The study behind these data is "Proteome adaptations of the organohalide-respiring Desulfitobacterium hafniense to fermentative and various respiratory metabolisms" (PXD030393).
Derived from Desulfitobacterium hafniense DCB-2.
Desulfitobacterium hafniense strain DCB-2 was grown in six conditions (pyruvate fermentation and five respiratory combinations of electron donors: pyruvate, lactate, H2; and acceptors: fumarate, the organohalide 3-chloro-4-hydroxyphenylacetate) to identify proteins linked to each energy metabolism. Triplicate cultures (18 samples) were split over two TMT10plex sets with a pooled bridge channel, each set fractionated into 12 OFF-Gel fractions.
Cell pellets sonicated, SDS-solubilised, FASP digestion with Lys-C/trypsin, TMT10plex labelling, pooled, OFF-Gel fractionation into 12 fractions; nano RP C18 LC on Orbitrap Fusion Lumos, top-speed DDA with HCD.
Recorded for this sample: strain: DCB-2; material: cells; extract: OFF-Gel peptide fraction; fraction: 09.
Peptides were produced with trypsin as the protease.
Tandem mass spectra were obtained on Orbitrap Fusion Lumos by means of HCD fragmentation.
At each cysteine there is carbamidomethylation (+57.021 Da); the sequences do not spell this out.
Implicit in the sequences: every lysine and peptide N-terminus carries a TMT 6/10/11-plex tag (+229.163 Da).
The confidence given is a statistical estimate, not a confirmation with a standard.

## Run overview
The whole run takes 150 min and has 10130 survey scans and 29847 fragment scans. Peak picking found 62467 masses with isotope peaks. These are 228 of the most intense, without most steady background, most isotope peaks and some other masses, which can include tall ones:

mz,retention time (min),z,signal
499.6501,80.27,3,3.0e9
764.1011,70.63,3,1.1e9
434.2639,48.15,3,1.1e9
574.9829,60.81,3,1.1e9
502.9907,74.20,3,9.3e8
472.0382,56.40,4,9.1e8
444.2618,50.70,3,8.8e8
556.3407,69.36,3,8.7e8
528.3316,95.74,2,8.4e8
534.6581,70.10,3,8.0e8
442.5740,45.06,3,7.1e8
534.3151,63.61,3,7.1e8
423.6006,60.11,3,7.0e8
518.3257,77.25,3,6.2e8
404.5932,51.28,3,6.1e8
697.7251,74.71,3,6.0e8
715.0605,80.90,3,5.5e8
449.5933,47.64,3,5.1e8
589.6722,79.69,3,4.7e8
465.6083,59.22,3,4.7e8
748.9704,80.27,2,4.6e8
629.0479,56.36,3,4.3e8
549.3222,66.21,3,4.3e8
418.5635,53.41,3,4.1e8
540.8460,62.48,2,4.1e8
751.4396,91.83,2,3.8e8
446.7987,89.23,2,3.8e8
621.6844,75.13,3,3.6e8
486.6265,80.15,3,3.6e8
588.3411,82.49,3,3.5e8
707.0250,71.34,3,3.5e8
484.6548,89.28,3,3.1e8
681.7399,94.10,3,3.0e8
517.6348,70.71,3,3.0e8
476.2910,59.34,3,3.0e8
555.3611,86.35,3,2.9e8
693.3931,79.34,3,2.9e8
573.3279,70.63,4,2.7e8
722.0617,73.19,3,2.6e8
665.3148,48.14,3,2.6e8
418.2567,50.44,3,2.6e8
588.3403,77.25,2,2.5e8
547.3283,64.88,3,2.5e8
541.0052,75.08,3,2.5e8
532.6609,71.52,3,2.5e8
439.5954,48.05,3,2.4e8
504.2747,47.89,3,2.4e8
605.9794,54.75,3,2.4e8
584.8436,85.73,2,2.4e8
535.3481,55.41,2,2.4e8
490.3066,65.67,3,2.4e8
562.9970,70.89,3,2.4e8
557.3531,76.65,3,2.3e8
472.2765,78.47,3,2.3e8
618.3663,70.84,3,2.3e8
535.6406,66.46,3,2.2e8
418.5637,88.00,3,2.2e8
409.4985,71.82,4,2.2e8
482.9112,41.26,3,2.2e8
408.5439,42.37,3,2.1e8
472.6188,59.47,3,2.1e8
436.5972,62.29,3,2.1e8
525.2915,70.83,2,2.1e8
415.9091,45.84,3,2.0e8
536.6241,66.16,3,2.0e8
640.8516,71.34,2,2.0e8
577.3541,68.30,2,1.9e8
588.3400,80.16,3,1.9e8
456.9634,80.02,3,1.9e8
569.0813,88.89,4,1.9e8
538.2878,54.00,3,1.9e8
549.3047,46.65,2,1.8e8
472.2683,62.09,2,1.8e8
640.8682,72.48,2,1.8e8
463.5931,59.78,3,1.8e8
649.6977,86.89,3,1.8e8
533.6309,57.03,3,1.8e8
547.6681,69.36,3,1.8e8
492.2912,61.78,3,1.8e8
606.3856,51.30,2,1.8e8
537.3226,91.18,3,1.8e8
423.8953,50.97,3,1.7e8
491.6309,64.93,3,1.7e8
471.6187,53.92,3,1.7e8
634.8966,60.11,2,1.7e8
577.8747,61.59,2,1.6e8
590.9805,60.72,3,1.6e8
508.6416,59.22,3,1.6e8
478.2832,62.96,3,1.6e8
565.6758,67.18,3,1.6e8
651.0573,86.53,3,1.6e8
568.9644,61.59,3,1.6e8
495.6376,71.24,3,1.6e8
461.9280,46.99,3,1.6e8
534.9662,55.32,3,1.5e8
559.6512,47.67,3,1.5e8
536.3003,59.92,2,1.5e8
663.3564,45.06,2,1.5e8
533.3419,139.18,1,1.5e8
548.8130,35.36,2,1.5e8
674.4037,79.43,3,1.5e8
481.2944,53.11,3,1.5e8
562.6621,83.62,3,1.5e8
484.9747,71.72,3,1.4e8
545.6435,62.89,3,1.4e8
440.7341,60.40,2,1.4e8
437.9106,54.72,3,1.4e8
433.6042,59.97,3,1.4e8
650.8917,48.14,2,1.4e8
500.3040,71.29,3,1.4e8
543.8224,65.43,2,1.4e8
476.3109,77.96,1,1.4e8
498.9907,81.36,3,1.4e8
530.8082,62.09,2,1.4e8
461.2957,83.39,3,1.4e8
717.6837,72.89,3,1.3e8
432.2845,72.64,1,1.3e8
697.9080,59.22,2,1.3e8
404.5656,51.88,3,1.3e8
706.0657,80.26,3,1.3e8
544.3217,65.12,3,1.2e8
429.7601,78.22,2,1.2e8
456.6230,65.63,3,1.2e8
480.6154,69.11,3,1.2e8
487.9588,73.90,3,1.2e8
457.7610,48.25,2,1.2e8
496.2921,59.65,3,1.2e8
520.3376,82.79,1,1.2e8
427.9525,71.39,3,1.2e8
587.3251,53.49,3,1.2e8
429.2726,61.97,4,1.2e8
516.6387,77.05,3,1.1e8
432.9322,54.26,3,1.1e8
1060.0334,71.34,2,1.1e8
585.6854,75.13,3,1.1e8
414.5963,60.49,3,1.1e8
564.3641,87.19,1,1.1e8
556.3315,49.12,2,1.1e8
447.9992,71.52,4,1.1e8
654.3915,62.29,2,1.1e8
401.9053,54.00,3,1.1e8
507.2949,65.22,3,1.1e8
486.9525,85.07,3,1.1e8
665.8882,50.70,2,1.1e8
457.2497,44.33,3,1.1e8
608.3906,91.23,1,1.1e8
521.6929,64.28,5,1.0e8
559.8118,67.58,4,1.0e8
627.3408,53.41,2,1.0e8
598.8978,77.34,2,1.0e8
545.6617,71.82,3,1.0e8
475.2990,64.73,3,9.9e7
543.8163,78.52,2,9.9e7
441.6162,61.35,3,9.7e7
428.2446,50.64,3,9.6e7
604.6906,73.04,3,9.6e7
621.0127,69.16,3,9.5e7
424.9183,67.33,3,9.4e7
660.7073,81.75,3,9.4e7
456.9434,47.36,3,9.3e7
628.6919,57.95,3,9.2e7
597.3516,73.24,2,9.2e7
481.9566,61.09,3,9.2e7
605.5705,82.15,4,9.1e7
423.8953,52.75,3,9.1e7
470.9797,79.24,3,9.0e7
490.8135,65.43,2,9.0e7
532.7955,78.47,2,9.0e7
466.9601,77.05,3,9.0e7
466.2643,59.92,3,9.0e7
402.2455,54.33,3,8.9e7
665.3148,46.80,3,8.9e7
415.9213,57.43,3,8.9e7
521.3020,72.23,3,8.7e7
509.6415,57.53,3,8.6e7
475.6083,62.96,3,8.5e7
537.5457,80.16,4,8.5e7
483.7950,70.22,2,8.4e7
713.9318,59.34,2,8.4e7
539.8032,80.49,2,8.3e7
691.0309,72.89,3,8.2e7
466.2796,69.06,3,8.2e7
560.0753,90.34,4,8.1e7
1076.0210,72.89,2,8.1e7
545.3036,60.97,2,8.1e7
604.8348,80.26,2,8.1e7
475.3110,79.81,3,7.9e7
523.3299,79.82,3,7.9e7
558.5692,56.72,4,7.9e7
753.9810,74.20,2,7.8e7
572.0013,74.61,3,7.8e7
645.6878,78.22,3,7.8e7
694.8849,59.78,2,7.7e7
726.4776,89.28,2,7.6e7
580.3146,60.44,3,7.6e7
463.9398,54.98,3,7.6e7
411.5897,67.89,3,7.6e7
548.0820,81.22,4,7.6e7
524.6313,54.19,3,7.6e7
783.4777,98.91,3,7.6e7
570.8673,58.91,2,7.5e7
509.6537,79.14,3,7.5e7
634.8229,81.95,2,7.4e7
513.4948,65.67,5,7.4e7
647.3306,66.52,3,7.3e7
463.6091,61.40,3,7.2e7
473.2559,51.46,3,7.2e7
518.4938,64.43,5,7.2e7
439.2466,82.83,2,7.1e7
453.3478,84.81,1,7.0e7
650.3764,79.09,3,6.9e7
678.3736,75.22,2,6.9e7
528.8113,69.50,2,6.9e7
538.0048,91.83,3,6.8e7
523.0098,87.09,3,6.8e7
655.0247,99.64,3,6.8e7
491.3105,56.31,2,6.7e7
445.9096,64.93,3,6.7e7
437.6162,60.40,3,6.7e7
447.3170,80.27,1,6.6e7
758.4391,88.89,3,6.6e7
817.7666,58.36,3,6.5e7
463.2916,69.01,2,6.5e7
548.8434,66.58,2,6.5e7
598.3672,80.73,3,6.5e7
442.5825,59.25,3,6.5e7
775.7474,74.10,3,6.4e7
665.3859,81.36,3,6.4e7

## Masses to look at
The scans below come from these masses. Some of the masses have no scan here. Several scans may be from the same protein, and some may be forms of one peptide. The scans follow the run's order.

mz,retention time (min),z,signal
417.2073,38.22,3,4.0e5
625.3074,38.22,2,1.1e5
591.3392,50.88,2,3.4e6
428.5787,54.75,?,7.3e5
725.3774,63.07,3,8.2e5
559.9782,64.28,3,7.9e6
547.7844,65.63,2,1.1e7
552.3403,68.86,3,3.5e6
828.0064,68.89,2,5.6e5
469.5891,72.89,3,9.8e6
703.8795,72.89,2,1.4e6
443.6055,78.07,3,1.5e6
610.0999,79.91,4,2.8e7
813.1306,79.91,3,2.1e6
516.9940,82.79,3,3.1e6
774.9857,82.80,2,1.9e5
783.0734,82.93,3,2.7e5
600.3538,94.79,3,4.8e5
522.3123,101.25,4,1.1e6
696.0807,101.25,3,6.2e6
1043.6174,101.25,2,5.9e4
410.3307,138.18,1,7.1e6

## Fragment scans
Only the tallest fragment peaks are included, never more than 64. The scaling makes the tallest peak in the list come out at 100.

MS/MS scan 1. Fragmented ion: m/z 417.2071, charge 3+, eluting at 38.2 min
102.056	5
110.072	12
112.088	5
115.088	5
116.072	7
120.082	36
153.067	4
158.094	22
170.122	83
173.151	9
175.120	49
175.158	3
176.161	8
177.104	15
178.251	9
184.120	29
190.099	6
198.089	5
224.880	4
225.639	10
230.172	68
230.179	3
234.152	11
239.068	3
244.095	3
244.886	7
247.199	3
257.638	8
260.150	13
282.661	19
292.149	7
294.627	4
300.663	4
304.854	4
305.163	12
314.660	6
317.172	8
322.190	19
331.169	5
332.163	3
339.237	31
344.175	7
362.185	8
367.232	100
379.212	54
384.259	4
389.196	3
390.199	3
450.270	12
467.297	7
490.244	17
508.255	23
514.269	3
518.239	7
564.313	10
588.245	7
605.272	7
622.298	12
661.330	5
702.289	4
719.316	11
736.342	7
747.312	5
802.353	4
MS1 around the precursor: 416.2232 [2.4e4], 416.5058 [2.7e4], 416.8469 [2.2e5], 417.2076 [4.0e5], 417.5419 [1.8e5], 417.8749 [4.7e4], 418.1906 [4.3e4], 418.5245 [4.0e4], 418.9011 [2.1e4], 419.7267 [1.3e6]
Hits:
1. HM(ox)NNEGFR (near certain)
Source protein: Transcriptional regulator, TetR family (Dhaf_2456, B8FU70)
Matched peaks: 175.120 y1, 322.190 y2, 379.212 y3, 508.255 y4, 622.298 y5, 736.342 y6, 367.232 b1, 184.120 b1^2+, 514.269 b2, 257.638 b2^2+, 314.660 b3^2+, 158.094 y1-NH3, 305.163 y2-NH3, 362.185 y3-NH3, 490.244 y4-H2O, 605.272 y5-NH3, 719.316 y6-NH3, 450.270 b2-CH4SO, 564.313 b3-CH4SO, 339.237 a1, 244.095 int(NE), 102.056 E immonium, 110.072 H immonium, 112.088 R-NH3 immonium, 120.082 F immonium, 230.172 whole tag

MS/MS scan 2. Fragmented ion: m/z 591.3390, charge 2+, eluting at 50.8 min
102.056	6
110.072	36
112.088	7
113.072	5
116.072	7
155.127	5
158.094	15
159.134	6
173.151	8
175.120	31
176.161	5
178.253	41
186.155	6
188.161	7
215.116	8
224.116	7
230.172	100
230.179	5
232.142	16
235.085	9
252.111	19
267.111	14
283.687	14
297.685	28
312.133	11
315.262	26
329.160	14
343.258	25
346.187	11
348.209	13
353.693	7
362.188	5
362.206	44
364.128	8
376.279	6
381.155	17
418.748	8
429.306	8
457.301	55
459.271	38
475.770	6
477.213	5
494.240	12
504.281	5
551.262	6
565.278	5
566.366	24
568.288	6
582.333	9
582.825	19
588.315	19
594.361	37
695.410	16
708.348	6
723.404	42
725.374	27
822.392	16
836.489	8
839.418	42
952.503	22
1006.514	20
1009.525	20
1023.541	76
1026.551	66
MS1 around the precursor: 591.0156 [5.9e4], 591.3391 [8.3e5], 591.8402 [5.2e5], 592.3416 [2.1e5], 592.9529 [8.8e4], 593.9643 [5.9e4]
Hits:
1. LNHELNGR (near certain)
Source protein: DUF3893 domain-containing protein (Dhaf_0647, B8FVS6)
Matched peaks: 175.120 y1, 232.142 y2, 346.187 y3, 459.271 y4, 588.315 y5, 725.374 y6, 839.418 y7, 343.258 b1, 457.301 b2, 594.361 b3, 723.404 b4, 362.206 b4^2+, 836.489 b5, 418.748 b5^2+, 475.770 b6^2+, 504.281 b7^2+, 158.094 y1-NH3, 215.116 y2-NH3, 329.160 y3-NH3, 708.348 y6-NH3, 822.392 y7-NH3, 353.693 b4-NH3^2+, 315.262 a1, 429.306 a2, 566.366 a3, 695.410 a4, 582.333 parent-H2O^2+, 582.825 parent-NH3^2+, 224.116 int(NH-CO), 252.111 int(NH), 267.111 int(HE), 381.155 int(NHE), 494.240 int(NHEL), 102.056 E immonium, 110.072 H immonium, 112.088 R-NH3 immonium, 230.172 whole tag

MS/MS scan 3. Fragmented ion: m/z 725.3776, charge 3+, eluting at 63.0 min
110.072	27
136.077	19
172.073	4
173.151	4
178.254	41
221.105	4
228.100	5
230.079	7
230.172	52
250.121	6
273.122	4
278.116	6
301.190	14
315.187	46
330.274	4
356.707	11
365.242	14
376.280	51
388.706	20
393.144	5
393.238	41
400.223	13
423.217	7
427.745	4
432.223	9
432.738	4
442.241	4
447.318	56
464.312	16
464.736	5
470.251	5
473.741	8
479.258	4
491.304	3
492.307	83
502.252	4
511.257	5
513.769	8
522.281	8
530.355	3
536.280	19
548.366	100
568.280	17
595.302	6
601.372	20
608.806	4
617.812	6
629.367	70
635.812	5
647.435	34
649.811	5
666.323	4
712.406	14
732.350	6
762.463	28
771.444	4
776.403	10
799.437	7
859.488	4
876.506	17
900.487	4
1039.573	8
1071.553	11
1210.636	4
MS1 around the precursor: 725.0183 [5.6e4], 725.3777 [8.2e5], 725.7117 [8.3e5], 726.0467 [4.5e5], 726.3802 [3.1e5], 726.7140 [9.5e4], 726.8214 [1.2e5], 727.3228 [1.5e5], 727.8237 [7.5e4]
Hits:
1. YVHM(ox)STGNYNDVTAK (near certain)
Source protein: Polyphosphate kinase (ppk, B8FS05)
Matched peaks: 376.280 y1, 447.318 y2, 548.366 y3, 647.435 y4, 762.463 y5, 876.506 y6, 1039.573 y7, 1210.636 y9, 393.238 b1, 492.307 b2, 629.367 b3, 315.187 b3^2+, 776.403 b4, 388.706 b4^2+, 432.223 b5^2+, 511.257 b7^2+, 568.280 b8^2+, 649.811 b9^2+, 530.355 y3-H2O, 859.488 y6-NH3, 712.406 b4-CH4SO, 799.437 b5-CH4SO, 423.217 b5-H2O^2+, 900.487 b6-CH4SO, 473.741 b6-H2O^2+, 502.252 b7-H2O^2+, 1071.553 b8-CH4SO, 365.242 a1, 464.312 a2, 601.372 a3, 172.073 int(GN), 230.079 int(ND), 250.121 int(NY-CO), 273.122 int(TGN), 278.116 int(NY), 393.144 int(YND), 110.072 H immonium, 136.077 Y immonium, 230.172 whole tag

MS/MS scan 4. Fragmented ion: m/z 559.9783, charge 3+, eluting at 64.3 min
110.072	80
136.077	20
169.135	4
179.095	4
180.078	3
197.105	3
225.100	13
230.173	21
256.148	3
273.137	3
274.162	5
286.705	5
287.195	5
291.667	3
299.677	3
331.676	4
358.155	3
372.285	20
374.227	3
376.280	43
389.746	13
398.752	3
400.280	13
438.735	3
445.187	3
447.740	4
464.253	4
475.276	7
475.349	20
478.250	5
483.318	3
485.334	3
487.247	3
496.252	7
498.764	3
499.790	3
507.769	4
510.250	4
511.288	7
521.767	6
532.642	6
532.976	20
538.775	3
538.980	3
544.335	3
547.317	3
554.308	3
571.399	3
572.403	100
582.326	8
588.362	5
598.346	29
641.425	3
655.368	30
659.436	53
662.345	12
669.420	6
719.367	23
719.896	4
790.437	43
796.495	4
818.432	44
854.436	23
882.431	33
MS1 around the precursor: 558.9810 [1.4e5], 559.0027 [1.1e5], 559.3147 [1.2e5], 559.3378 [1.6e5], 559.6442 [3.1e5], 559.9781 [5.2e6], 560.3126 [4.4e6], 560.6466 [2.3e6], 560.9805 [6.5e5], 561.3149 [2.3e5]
Hits:
1. GIM(ox)DGYHSPVK (near certain)
Source protein: DUF3893 domain-containing protein (Dhaf_0647, B8FVS6)
Matched peaks: 376.280 y1, 475.349 y2, 572.403 y3, 286.705 y3^2+, 659.436 y4, 796.495 y5, 398.752 y5^2+, 287.195 b1, 400.280 b2, 547.317 b3, 662.345 b4, 719.367 b5, 882.431 b6, 510.250 b7^2+, 641.425 y4-H2O, 389.746 y5-H2O^2+, 499.790 y7-H2O^2+, 483.318 b3-CH4SO, 598.346 b4-CH4SO, 655.368 b5-CH4SO, 818.432 b6-CH4SO, 372.285 a2, 854.436 a6, 554.308 parent-NH3^3+, 197.105 int(HS-CO), 225.100 int(HS), 358.155 int(GYH), 445.187 int(GYHS), 110.072 H immonium, 136.077 Y immonium, 230.173 whole tag

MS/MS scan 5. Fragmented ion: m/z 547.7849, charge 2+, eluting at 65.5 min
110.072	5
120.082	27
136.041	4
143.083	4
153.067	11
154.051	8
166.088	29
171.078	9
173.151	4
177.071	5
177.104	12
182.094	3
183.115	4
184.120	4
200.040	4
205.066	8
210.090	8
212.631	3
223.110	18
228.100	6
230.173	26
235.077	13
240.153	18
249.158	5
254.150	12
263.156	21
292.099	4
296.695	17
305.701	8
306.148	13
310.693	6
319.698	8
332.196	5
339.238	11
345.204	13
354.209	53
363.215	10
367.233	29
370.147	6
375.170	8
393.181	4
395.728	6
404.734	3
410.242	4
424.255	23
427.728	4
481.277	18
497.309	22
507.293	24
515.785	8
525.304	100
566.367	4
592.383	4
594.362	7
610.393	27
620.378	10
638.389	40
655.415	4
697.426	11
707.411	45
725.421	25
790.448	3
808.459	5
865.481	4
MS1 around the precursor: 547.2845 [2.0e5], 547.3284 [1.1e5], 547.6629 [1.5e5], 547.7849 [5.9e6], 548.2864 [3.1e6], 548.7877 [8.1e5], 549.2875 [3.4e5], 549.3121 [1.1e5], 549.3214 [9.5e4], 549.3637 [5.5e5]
Hits:
1. HGTLSM(ox)GF (near certain)
Source protein: Anaerobic ribonucleoside-triphosphate reductase (Dhaf_0351, B8G1P5)
Matched peaks: 166.088 y1, 223.110 y2, 370.147 y3, 367.233 b1, 424.255 b2, 525.304 b3, 638.389 b4, 319.698 b4^2+, 725.421 b5, 363.215 b5^2+, 306.148 y3-CH4SO, 393.181 y4-CH4SO, 507.293 b3-H2O, 620.378 b4-H2O, 310.693 b4-H2O^2+, 707.411 b5-H2O, 354.209 b5-H2O^2+, 808.459 b6-CH4SO, 427.728 b6-H2O^2+, 865.481 b7-CH4SO, 339.238 a1, 497.309 a3, 610.393 a4, 697.426 a5, 515.785 parent-CH4SO^2+, 177.071 int(M(ox)G-CO), 205.066 int(M(ox)G), 235.077 int(SM(ox)), 292.099 int(SM(ox)G), 110.072 H immonium, 120.082 F immonium, 230.173 whole tag

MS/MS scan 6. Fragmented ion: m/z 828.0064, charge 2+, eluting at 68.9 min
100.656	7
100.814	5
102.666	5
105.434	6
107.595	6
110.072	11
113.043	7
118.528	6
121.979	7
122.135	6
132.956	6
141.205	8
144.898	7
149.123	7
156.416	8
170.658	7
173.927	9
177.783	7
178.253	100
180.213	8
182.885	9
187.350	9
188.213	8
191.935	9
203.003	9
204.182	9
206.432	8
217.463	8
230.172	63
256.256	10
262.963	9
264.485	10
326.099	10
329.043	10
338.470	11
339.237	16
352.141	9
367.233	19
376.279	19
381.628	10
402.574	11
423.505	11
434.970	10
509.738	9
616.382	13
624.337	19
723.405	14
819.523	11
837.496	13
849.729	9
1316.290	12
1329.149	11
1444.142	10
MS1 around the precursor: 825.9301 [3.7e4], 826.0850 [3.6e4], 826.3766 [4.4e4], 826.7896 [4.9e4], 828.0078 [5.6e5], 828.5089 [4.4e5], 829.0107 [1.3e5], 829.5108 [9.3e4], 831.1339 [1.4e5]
Hits:
1. HAGEVLIQTTK (near certain)
Source protein: DUF4911 domain-containing protein (Dhaf_3557, B8FQB4)
Matched peaks: 376.279 y1, 819.523 y5, 367.233 b1, 624.337 b4, 723.405 b5, 339.237 a1, 110.072 H immonium, 230.172 whole tag

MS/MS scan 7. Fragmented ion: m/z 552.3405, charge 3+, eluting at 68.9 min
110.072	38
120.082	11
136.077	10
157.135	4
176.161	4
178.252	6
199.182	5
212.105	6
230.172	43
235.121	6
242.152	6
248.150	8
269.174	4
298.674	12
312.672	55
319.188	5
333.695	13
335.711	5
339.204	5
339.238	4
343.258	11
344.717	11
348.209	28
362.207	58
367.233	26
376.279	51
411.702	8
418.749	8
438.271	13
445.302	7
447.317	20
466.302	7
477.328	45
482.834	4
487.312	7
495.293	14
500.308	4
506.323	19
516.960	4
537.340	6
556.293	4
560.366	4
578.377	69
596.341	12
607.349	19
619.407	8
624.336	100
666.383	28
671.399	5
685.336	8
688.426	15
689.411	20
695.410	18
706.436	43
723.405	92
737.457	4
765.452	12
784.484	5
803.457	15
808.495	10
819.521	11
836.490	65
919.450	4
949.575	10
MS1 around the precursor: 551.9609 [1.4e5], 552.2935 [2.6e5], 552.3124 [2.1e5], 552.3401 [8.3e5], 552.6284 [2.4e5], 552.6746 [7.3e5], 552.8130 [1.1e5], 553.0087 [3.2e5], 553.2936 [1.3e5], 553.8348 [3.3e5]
The same neutral mass as scan 6, at another charge and at about the same time. Shared peaks include scan 6's b1, b4, b5, y1 and y5.
Hits:
1. HAGEVLIQTTK (near certain)
Source protein: DUF4911 domain-containing protein (Dhaf_3557, B8FQB4)
Matched peaks: 376.279 y1, 477.328 y2, 578.377 y3, 706.436 y4, 819.521 y5, 367.233 b1, 438.271 b2, 495.293 b3, 248.150 b3^2+, 624.336 b4, 312.672 b4^2+, 723.405 b5, 362.207 b5^2+, 836.490 b6, 418.749 b6^2+, 949.575 b7, 560.366 y3-H2O, 688.426 y4-H2O, 689.411 y4-NH3, 344.717 y4-H2O^2+, 339.238 a1, 596.341 a4, 695.410 a5, 808.495 a6, 242.152 int(IQ), 110.072 H immonium, 230.172 whole tag

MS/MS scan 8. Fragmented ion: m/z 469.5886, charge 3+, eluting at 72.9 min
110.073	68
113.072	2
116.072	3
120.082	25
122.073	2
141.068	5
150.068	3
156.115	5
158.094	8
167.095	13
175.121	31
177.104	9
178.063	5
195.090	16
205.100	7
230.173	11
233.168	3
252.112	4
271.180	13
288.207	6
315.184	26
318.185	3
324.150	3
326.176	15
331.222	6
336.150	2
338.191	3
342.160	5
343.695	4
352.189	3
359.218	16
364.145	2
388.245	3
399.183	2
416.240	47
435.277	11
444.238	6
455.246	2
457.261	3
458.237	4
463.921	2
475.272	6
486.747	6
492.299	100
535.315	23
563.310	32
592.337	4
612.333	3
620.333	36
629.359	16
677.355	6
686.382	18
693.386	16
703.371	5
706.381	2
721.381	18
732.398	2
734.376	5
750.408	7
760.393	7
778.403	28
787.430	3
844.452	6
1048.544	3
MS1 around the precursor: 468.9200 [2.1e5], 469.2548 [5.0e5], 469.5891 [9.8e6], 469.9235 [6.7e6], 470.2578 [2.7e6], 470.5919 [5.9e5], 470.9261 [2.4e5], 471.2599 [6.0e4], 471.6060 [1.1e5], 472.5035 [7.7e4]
Hits:
1. EGFGTGHGFLR (near certain)
Source protein: Anaerobic ribonucleoside-triphosphate reductase (Dhaf_0351, B8G1P5)
Matched peaks: 175.121 y1, 288.207 y2, 435.277 y3, 492.299 y4, 629.359 y5, 315.184 y5^2+, 686.382 y6, 343.695 y6^2+, 787.430 y7, 844.452 y8, 1048.544 y10, 359.218 b1, 416.240 b2, 563.310 b3, 620.333 b4, 721.381 b5, 778.403 b6, 458.237 b7^2+, 486.747 b8^2+, 158.094 y1-NH3, 271.180 y2-NH3, 475.272 y4-NH3, 612.333 y5-NH3, 703.371 b5-H2O, 760.393 b6-H2O, 331.222 a1, 388.245 a2, 535.315 a3, 592.337 a4, 693.386 a5, 750.408 a6, 167.095 int(GH-CO), 177.104 int(GF-CO), 195.090 int(GH), 205.100 int(GF), 252.112 int(GHG), 318.185 int(GFL), 342.160 int(HGF), 399.183 int(GHGF), 455.246 int(HGFL), 110.073 H immonium, 120.082 F immonium, 230.173 whole tag

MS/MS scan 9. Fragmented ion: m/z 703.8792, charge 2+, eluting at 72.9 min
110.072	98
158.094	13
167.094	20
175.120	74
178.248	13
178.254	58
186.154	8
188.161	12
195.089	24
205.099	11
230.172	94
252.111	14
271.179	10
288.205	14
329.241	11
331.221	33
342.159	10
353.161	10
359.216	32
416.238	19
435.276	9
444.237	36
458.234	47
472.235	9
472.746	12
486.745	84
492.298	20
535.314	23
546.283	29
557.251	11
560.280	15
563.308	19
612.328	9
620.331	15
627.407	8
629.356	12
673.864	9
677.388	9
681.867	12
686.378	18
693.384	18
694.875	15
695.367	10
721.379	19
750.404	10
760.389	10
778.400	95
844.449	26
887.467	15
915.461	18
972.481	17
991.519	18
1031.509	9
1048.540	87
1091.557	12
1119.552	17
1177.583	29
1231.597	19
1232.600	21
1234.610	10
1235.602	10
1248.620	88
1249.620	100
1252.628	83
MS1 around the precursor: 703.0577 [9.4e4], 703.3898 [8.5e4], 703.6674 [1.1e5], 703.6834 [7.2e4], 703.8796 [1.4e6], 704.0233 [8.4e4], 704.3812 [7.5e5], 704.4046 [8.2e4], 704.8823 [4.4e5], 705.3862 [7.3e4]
The same neutral mass as scan 8, at another charge and at about the same time. Shared peaks include scan 8's y1, y2, y3, y4, y5, y6, y8 and y10.
Hits:
1. EGFGTGHGFLR (near certain)
Source protein: Anaerobic ribonucleoside-triphosphate reductase (Dhaf_0351, B8G1P5)
Matched peaks: 175.120 y1, 288.205 y2, 435.276 y3, 492.298 y4, 629.356 y5, 686.378 y6, 844.449 y8, 991.519 y9, 1048.540 y10, 359.216 b1, 416.238 b2, 563.308 b3, 620.331 b4, 721.379 b5, 778.400 b6, 915.461 b7, 458.234 b7^2+, 972.481 b8, 486.745 b8^2+, 1119.552 b9, 560.280 b9^2+, 158.094 y1-NH3, 271.179 y2-NH3, 612.328 y5-NH3, 1031.509 y10-NH3, 760.389 b6-H2O, 331.221 a1, 535.314 a3, 693.384 a5, 750.404 a6, 887.467 a7, 1091.557 a9, 694.875 parent-H2O^2+, 695.367 parent-NH3^2+, 167.094 int(GH-CO), 195.089 int(GH), 205.099 int(GF), 252.111 int(GHG), 342.159 int(HGF), 353.161 int(GTGH), 110.072 H immonium, 230.172 whole tag

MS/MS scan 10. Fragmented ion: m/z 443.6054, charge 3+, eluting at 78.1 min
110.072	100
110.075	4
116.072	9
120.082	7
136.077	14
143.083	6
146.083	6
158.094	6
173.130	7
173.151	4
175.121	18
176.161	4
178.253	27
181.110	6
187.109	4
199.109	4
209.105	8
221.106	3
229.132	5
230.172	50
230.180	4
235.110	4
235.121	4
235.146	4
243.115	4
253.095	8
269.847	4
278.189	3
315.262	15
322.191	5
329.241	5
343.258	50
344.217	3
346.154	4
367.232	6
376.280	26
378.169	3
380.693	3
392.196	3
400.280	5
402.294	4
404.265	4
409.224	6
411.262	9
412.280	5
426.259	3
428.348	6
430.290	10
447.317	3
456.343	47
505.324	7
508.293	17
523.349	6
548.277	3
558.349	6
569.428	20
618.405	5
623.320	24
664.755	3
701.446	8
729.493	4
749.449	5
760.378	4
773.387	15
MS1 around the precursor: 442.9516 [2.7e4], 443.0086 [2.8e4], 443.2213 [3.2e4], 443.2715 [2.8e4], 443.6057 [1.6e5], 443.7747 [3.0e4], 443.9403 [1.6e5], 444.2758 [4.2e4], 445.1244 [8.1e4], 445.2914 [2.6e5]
Hits:
1. LIIHDVYAR (near certain)
Source protein: Methyltransferase type 11 (Dhaf_3142, B8G0A4)
Matched peaks: 175.121 y1, 409.224 y3, 508.293 y4, 623.320 y5, 760.378 y6, 380.693 y6^2+, 343.258 b1, 456.343 b2, 569.428 b3, 411.262 b5^2+, 158.094 y1-NH3, 229.132 y2-NH3, 392.196 y3-NH3, 315.262 a1, 428.348 a2, 235.110 int(YA), 253.095 int(HD), 378.169 int(DVY), 110.072 H immonium, 136.077 Y immonium, 230.172 whole tag

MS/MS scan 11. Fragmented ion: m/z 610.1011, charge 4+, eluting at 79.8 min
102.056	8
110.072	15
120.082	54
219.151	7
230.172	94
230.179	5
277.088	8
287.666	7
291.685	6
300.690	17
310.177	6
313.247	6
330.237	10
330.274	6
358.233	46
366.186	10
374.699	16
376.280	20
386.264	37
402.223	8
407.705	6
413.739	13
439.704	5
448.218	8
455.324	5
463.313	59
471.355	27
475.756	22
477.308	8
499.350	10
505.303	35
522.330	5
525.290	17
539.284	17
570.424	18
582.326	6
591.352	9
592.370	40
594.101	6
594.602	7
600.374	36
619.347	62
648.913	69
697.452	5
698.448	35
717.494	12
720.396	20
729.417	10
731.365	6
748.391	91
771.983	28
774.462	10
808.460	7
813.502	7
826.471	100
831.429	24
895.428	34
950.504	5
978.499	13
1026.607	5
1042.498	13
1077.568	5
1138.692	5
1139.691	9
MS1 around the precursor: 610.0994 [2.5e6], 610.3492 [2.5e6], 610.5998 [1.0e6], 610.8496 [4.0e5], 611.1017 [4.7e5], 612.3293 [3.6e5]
Hits:
1. QFNEM(ox)FVLKPEHSK (near certain)
Source protein: Anaerobic ribonucleoside-triphosphate reductase (Dhaf_0351, B8G1P5)
Matched peaks: 376.280 y1, 463.313 y2, 600.374 y3, 300.690 y3^2+, 729.417 y4, 826.471 y5, 413.739 y5^2+, 592.370 y6^2+, 648.913 y7^2+, 698.448 y8^2+, 771.983 y9^2+, 358.233 b1, 505.303 b2, 619.347 b3, 748.391 b4, 895.428 b5, 1042.498 b6, 291.685 y3-H2O^2+, 808.460 y5-H2O, 731.365 b4-NH3, 831.429 b5-CH4SO, 978.499 b6-CH4SO, 1077.568 b7-CH4SO, 330.237 a1, 477.308 a2, 591.352 a3, 720.396 a4, 594.101 parent-CH4SO^4+, 277.088 int(EM(ox)), 455.324 int(KP), 471.355 int(LK), 570.424 int(VLK), 697.452 int(LKPE), 717.494 int(FVLK), 102.056 E immonium, 110.072 H immonium, 120.082 F immonium, 230.172 whole tag

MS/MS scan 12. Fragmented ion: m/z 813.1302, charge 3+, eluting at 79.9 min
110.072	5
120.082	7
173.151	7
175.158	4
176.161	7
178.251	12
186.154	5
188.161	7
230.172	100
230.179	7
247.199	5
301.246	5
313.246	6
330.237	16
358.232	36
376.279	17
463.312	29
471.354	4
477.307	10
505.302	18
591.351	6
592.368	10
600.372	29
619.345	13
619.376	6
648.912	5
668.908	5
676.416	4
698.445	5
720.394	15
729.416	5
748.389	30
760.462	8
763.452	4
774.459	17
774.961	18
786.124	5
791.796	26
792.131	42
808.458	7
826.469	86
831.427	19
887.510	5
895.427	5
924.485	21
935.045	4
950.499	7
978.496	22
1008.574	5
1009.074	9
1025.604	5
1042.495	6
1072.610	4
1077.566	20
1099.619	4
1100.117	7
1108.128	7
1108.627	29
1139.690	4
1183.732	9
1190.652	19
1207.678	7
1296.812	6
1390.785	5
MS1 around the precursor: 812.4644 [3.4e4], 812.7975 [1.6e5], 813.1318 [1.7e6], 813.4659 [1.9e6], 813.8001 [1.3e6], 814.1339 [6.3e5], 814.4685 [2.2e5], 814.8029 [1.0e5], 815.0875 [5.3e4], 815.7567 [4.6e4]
The same neutral mass as scan 11, at another charge and at about the same time. Shared peaks include scan 11's y1, y2, y3, y4, y5, y6^2+, y7^2+ and y8^2+.
Hits:
1. QFNEM(ox)FVLKPEHSK (near certain)
Source protein: Anaerobic ribonucleoside-triphosphate reductase (Dhaf_0351, B8G1P5)
Matched peaks: 376.279 y1, 463.312 y2, 600.372 y3, 729.416 y4, 826.469 y5, 1183.732 y6, 592.368 y6^2+, 1296.812 y7, 648.912 y7^2+, 698.445 y8^2+, 358.232 b1, 505.302 b2, 619.345 b3, 748.389 b4, 895.427 b5, 1042.495 b6, 808.458 y5-H2O, 831.427 b5-CH4SO, 978.496 b6-CH4SO, 1077.566 b7-CH4SO, 1190.652 b8-CH4SO, 330.237 a1, 477.307 a2, 591.351 a3, 720.394 a4, 791.796 parent-CH4SO^3+, 471.354 int(LK), 110.072 H immonium, 120.082 F immonium, 230.172 whole tag, 792.131 parent-CH4SO^3+ iso1

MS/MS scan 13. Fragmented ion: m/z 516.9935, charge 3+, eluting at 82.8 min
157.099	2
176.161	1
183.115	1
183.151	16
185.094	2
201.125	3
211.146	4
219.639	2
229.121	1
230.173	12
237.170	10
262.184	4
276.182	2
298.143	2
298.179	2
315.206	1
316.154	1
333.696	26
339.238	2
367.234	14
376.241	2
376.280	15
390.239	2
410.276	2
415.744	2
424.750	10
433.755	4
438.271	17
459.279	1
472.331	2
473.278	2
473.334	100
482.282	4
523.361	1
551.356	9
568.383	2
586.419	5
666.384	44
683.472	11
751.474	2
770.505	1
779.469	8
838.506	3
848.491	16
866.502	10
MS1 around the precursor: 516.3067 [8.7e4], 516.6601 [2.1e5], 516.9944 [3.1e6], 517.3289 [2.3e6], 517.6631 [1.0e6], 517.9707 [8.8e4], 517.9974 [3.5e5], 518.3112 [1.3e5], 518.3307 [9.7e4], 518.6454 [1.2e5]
Hits:
1. HALDLSPLPK (near certain)
Source protein: Glycosyl transferase group 1 (Dhaf_4759, B8FZ02)
Matched peaks: 376.280 y1, 473.334 y2, 237.170 y2^2+, 586.419 y3, 683.472 y4, 770.505 y5, 367.234 b1, 438.271 b2, 219.639 b2^2+, 551.356 b3, 276.182 b3^2+, 666.384 b4, 333.696 b4^2+, 779.469 b5, 390.239 b5^2+, 866.502 b6, 433.755 b6^2+, 482.282 b7^2+, 848.491 b6-H2O, 424.750 b6-H2O^2+, 473.278 b7-H2O^2+, 339.238 a1, 410.276 a2, 523.361 a3, 751.474 a5, 838.506 a6, 157.099 int(SP-CO), 183.115 int(LS-H2O), 183.151 int(PL-CO), 185.094 int(SP), 201.125 int(LS), 211.146 int(PL), 229.121 int(LD), 298.143 int(DLS-H2O), 298.179 int(LSP), 316.154 int(DLS), 230.173 whole tag

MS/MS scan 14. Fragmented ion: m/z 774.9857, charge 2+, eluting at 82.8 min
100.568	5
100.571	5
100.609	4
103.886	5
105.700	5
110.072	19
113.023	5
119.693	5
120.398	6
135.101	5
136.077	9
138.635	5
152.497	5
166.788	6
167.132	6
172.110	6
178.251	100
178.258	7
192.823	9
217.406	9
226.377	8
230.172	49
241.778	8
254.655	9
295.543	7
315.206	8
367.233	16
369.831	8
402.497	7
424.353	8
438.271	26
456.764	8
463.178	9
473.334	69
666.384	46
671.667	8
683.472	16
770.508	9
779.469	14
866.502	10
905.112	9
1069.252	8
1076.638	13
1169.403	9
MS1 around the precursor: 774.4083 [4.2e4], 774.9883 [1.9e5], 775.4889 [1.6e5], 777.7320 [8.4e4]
The same neutral mass as scan 13, in a different charge state and at about the same time. Recurring here: scan 13's b1, b2, b4, b5, b6, y2, y4 and y5.
Hits:
1. HALDLSPLPK (near certain)
Source protein: Glycosyl transferase group 1 (Dhaf_4759, B8FZ02)
Matched peaks: 473.334 y2, 683.472 y4, 770.508 y5, 367.233 b1, 438.271 b2, 666.384 b4, 779.469 b5, 866.502 b6, 1076.638 b8, 110.072 H immonium, 230.172 whole tag

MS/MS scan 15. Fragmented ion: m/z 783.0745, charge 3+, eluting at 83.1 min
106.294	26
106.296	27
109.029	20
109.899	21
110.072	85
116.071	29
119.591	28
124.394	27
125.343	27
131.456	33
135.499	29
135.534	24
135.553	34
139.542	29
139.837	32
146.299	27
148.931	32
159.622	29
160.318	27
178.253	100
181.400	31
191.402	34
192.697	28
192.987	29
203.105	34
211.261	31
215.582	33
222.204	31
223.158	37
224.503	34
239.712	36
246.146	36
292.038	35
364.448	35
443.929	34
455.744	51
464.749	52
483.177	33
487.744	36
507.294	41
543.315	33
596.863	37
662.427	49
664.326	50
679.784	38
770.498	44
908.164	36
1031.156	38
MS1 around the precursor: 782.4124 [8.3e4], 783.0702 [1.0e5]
Hits: no confident match

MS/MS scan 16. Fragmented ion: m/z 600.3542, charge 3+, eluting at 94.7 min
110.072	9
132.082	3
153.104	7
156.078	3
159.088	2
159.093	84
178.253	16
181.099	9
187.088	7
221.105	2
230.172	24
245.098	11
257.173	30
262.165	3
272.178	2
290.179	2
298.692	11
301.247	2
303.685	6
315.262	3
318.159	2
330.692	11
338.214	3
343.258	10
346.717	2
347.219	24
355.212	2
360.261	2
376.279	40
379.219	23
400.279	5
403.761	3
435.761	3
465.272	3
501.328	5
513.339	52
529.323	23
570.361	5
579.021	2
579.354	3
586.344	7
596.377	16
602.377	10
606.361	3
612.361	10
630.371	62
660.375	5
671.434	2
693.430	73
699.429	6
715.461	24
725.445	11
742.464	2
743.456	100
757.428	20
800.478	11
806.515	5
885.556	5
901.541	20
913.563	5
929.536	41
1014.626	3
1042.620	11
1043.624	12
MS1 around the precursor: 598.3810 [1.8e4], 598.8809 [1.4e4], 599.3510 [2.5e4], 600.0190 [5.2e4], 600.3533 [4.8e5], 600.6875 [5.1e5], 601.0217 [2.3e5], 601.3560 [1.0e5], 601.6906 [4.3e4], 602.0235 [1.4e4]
Hits:
1. LGETLWLPM(ox)HK (near certain)
Source protein: DUF3893 domain-containing protein (Dhaf_0647, B8FVS6)
Matched peaks: 376.279 y1, 513.339 y2, 257.173 y2^2+, 660.375 y3, 330.692 y3^2+, 757.428 y4, 379.219 y4^2+, 435.761 y5^2+, 343.258 b1, 400.279 b2, 529.323 b3, 630.371 b4, 743.456 b5, 929.536 b6, 1042.620 b7, 596.377 y3-CH4SO, 298.692 y3-CH4SO^2+, 693.430 y4-CH4SO, 347.219 y4-CH4SO^2+, 806.515 y5-CH4SO, 403.761 y5-CH4SO^2+, 612.361 b4-H2O, 725.445 b5-H2O, 315.262 a1, 501.328 a3, 602.377 a4, 715.461 a5, 901.541 a6, 1014.626 a7, 579.021 parent-CH4SO^3+, 245.098 int(PM(ox)), 110.072 H immonium, 159.093 W immonium, 230.172 whole tag, 579.354 parent-CH4SO^3+ iso1, 1043.624 b7 iso1

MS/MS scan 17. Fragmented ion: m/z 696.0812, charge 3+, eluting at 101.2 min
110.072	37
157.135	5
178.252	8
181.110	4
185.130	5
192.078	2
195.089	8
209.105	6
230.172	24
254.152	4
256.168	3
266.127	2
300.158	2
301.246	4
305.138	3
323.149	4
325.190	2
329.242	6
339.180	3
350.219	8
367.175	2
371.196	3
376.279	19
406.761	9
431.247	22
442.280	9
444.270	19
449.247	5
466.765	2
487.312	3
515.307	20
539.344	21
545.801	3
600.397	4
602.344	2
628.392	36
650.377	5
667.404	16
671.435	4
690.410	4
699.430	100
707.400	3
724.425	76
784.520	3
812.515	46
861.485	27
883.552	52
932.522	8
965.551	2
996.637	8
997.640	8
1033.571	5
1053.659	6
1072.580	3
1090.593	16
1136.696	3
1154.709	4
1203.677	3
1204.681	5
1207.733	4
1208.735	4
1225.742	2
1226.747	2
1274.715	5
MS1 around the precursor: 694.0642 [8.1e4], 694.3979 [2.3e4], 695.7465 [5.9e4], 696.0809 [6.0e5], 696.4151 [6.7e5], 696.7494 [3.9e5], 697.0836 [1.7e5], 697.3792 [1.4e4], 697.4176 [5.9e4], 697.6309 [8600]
Hits:
1. VDALAIAIGTAHGQYK (near certain)
Source protein: Fructose-1,6-bisphosphate aldolase, class II (Dhaf_4839, B8FZ82)
Matched peaks: 376.279 y1, 539.344 y2, 667.404 y3, 724.425 y4, 861.485 y5, 431.247 y5^2+, 932.522 y6, 466.765 y6^2+, 1033.571 y7, 1090.593 y8, 545.801 y8^2+, 1203.677 y9, 602.344 y9^2+, 1274.715 y10, 329.242 b1, 444.270 b2, 515.307 b3, 628.392 b4, 699.430 b5, 812.515 b6, 883.552 b7, 996.637 b8, 1053.659 b9, 1154.709 b10, 1225.742 b11, 650.377 y3-NH3, 707.400 y4-NH3, 1072.580 y8-H2O, 1136.696 b10-H2O, 1207.733 b11-H2O, 301.246 a1, 487.312 a3, 600.397 a4, 671.435 a5, 784.520 a6, 690.410 parent-NH3^3+, 157.135 int(AL-CO), 181.110 int(AH-CO), 185.130 int(AL), 195.089 int(HG), 209.105 int(AH), 256.168 int(ALA), 266.127 int(AHG), 300.158 int(DAL), 323.149 int(HGQ), 367.175 int(GTAH), 371.196 int(DALA), 110.072 H immonium, 230.172 whole tag, 997.640 b8 iso1, 1204.681 y9 iso1, 1208.735 b11-H2O iso1, 1226.747 b11 iso1

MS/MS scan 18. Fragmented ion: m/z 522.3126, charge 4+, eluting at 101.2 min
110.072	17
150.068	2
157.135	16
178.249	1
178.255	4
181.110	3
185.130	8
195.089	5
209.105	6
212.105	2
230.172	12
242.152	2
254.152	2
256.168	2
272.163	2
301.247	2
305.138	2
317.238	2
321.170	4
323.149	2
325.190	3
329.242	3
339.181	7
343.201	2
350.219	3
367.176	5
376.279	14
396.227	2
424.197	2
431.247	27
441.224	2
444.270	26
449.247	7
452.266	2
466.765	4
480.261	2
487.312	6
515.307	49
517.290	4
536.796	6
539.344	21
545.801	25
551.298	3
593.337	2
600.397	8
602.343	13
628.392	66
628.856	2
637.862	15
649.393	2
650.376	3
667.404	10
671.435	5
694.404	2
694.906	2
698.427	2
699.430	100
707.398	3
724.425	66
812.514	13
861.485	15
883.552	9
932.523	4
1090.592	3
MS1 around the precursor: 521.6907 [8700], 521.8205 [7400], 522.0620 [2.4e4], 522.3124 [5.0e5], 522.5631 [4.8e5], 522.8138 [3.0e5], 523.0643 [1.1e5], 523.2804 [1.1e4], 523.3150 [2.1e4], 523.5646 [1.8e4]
Same neutral mass as scan 17, at another charge and at about the same time. The peaks in common include that scan's y4, y5, y5^2+, y6, y6^2+, y8, y8^2+ and y9^2+.
Hits:
1. VDALAIAIGTAHGQYK (near certain)
Source protein: Fructose-1,6-bisphosphate aldolase, class II (Dhaf_4839, B8FZ82)
Matched peaks: 376.279 y1, 539.344 y2, 667.404 y3, 724.425 y4, 861.485 y5, 431.247 y5^2+, 932.523 y6, 466.765 y6^2+, 517.290 y7^2+, 1090.592 y8, 545.801 y8^2+, 602.343 y9^2+, 637.862 y10^2+, 694.404 y11^2+, 329.242 b1, 444.270 b2, 515.307 b3, 628.392 b4, 699.430 b5, 812.514 b6, 883.552 b7, 649.393 y3-H2O, 650.376 y3-NH3, 707.398 y4-NH3, 536.796 y8-H2O^2+, 593.337 y9-H2O^2+, 628.856 y10-H2O^2+, 301.247 a1, 487.312 a3, 600.397 a4, 671.435 a5, 157.135 int(AL-CO), 181.110 int(AH-CO), 185.130 int(AL), 195.089 int(HG), 209.105 int(AH), 242.152 int(AIG), 254.152 int(IGT-H2O), 256.168 int(ALA), 272.163 int(IGT), 323.149 int(HGQ), 343.201 int(AIGT), 367.176 int(GTAH), 110.072 H immonium, 230.172 whole tag, 694.906 y11^2+ iso1

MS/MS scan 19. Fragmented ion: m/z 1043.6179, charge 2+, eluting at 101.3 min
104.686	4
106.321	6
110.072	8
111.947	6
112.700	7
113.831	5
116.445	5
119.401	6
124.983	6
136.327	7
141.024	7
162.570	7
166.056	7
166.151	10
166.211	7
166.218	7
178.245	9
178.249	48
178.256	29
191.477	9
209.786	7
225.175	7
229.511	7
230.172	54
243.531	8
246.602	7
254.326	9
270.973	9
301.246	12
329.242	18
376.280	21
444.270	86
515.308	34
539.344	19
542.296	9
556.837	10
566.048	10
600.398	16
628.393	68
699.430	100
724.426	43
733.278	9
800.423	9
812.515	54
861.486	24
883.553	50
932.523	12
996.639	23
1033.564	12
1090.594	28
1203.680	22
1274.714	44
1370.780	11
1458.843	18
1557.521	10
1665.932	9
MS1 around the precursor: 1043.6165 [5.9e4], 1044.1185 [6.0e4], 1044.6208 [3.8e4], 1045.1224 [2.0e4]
The same neutral mass as scan 18, in a different charge state and at about the same time. The peaks in common include scan 18's b6, b7, y1, y2, y4, y5, y6 and y8.
Hits:
1. VDALAIAIGTAHGQYK (near certain)
Source protein: Fructose-1,6-bisphosphate aldolase, class II (Dhaf_4839, B8FZ82)
Matched peaks: 376.280 y1, 539.344 y2, 724.426 y4, 861.486 y5, 932.523 y6, 1033.564 y7, 1090.594 y8, 1203.680 y9, 1274.714 y10, 1458.843 y12, 329.242 b1, 444.270 b2, 515.308 b3, 628.393 b4, 699.430 b5, 812.515 b6, 883.553 b7, 996.639 b8, 1370.780 y11-NH3, 301.246 a1, 600.398 a4, 110.072 H immonium, 230.172 whole tag

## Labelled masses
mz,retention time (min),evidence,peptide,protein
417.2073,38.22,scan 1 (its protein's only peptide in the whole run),HM(ox)NNEGFR,"Transcriptional regulator, TetR family (B8FU70) (rests on one peptide)"
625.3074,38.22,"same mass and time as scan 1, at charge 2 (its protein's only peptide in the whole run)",HM(ox)NNEGFR,"Transcriptional regulator, TetR family (B8FU70) (rests on one peptide)"
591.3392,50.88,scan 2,LNHELNGR,DUF3893 domain-containing protein (B8FVS6)
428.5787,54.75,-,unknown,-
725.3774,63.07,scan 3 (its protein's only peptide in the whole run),YVHM(ox)STGNYNDVTAK,ppk (rests on one peptide)
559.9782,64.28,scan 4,GIM(ox)DGYHSPVK,DUF3893 domain-containing protein (B8FVS6)
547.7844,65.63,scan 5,HGTLSM(ox)GF,Anaerobic ribonucleoside-triphosphate reductase (B8G1P5)
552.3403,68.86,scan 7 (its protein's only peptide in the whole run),HAGEVLIQTTK,DUF4911 domain-containing protein (B8FQB4) (rests on one peptide)
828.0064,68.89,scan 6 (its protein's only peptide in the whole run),HAGEVLIQTTK,DUF4911 domain-containing protein (B8FQB4) (rests on one peptide)
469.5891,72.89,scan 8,EGFGTGHGFLR,Anaerobic ribonucleoside-triphosphate reductase (B8G1P5)
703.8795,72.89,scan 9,EGFGTGHGFLR,Anaerobic ribonucleoside-triphosphate reductase (B8G1P5)
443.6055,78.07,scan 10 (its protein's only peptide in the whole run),LIIHDVYAR,Methyltransferase type 11 (B8G0A4) (rests on one peptide)
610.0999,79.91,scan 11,QFNEM(ox)FVLKPEHSK,Anaerobic ribonucleoside-triphosphate reductase (B8G1P5)
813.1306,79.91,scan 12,QFNEM(ox)FVLKPEHSK,Anaerobic ribonucleoside-triphosphate reductase (B8G1P5)
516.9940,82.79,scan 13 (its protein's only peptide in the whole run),HALDLSPLPK,Glycosyl transferase group 1 (B8FZ02) (rests on one peptide)
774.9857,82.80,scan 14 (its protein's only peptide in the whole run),HALDLSPLPK,Glycosyl transferase group 1 (B8FZ02) (rests on one peptide)
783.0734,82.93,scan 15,unknown,-
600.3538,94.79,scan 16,LGETLWLPM(ox)HK,DUF3893 domain-containing protein (B8FVS6)
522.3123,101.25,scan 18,VDALAIAIGTAHGQYK,"Fructose-1,6-bisphosphate aldolase, class II (B8FZ82)"
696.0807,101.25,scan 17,VDALAIAIGTAHGQYK,"Fructose-1,6-bisphosphate aldolase, class II (B8FZ82)"
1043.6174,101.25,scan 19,VDALAIAIGTAHGQYK,"Fructose-1,6-bisphosphate aldolase, class II (B8FZ82)"
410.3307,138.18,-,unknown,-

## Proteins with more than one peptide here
- Scans 2, 4 and 16: 3 peptides of DUF3893 domain-containing protein (Dhaf_0647, B8FVS6). These scans cover residues 37-47, 507-514 and 598-608 of its 854 residues.
- Scans 5, 8, 9, 11 and 12: 3 peptides of Anaerobic ribonucleoside-triphosphate reductase (Dhaf_0351, B8G1P5). These scans cover residues 144-157, 189-199 and 558-565 of its 789 residues.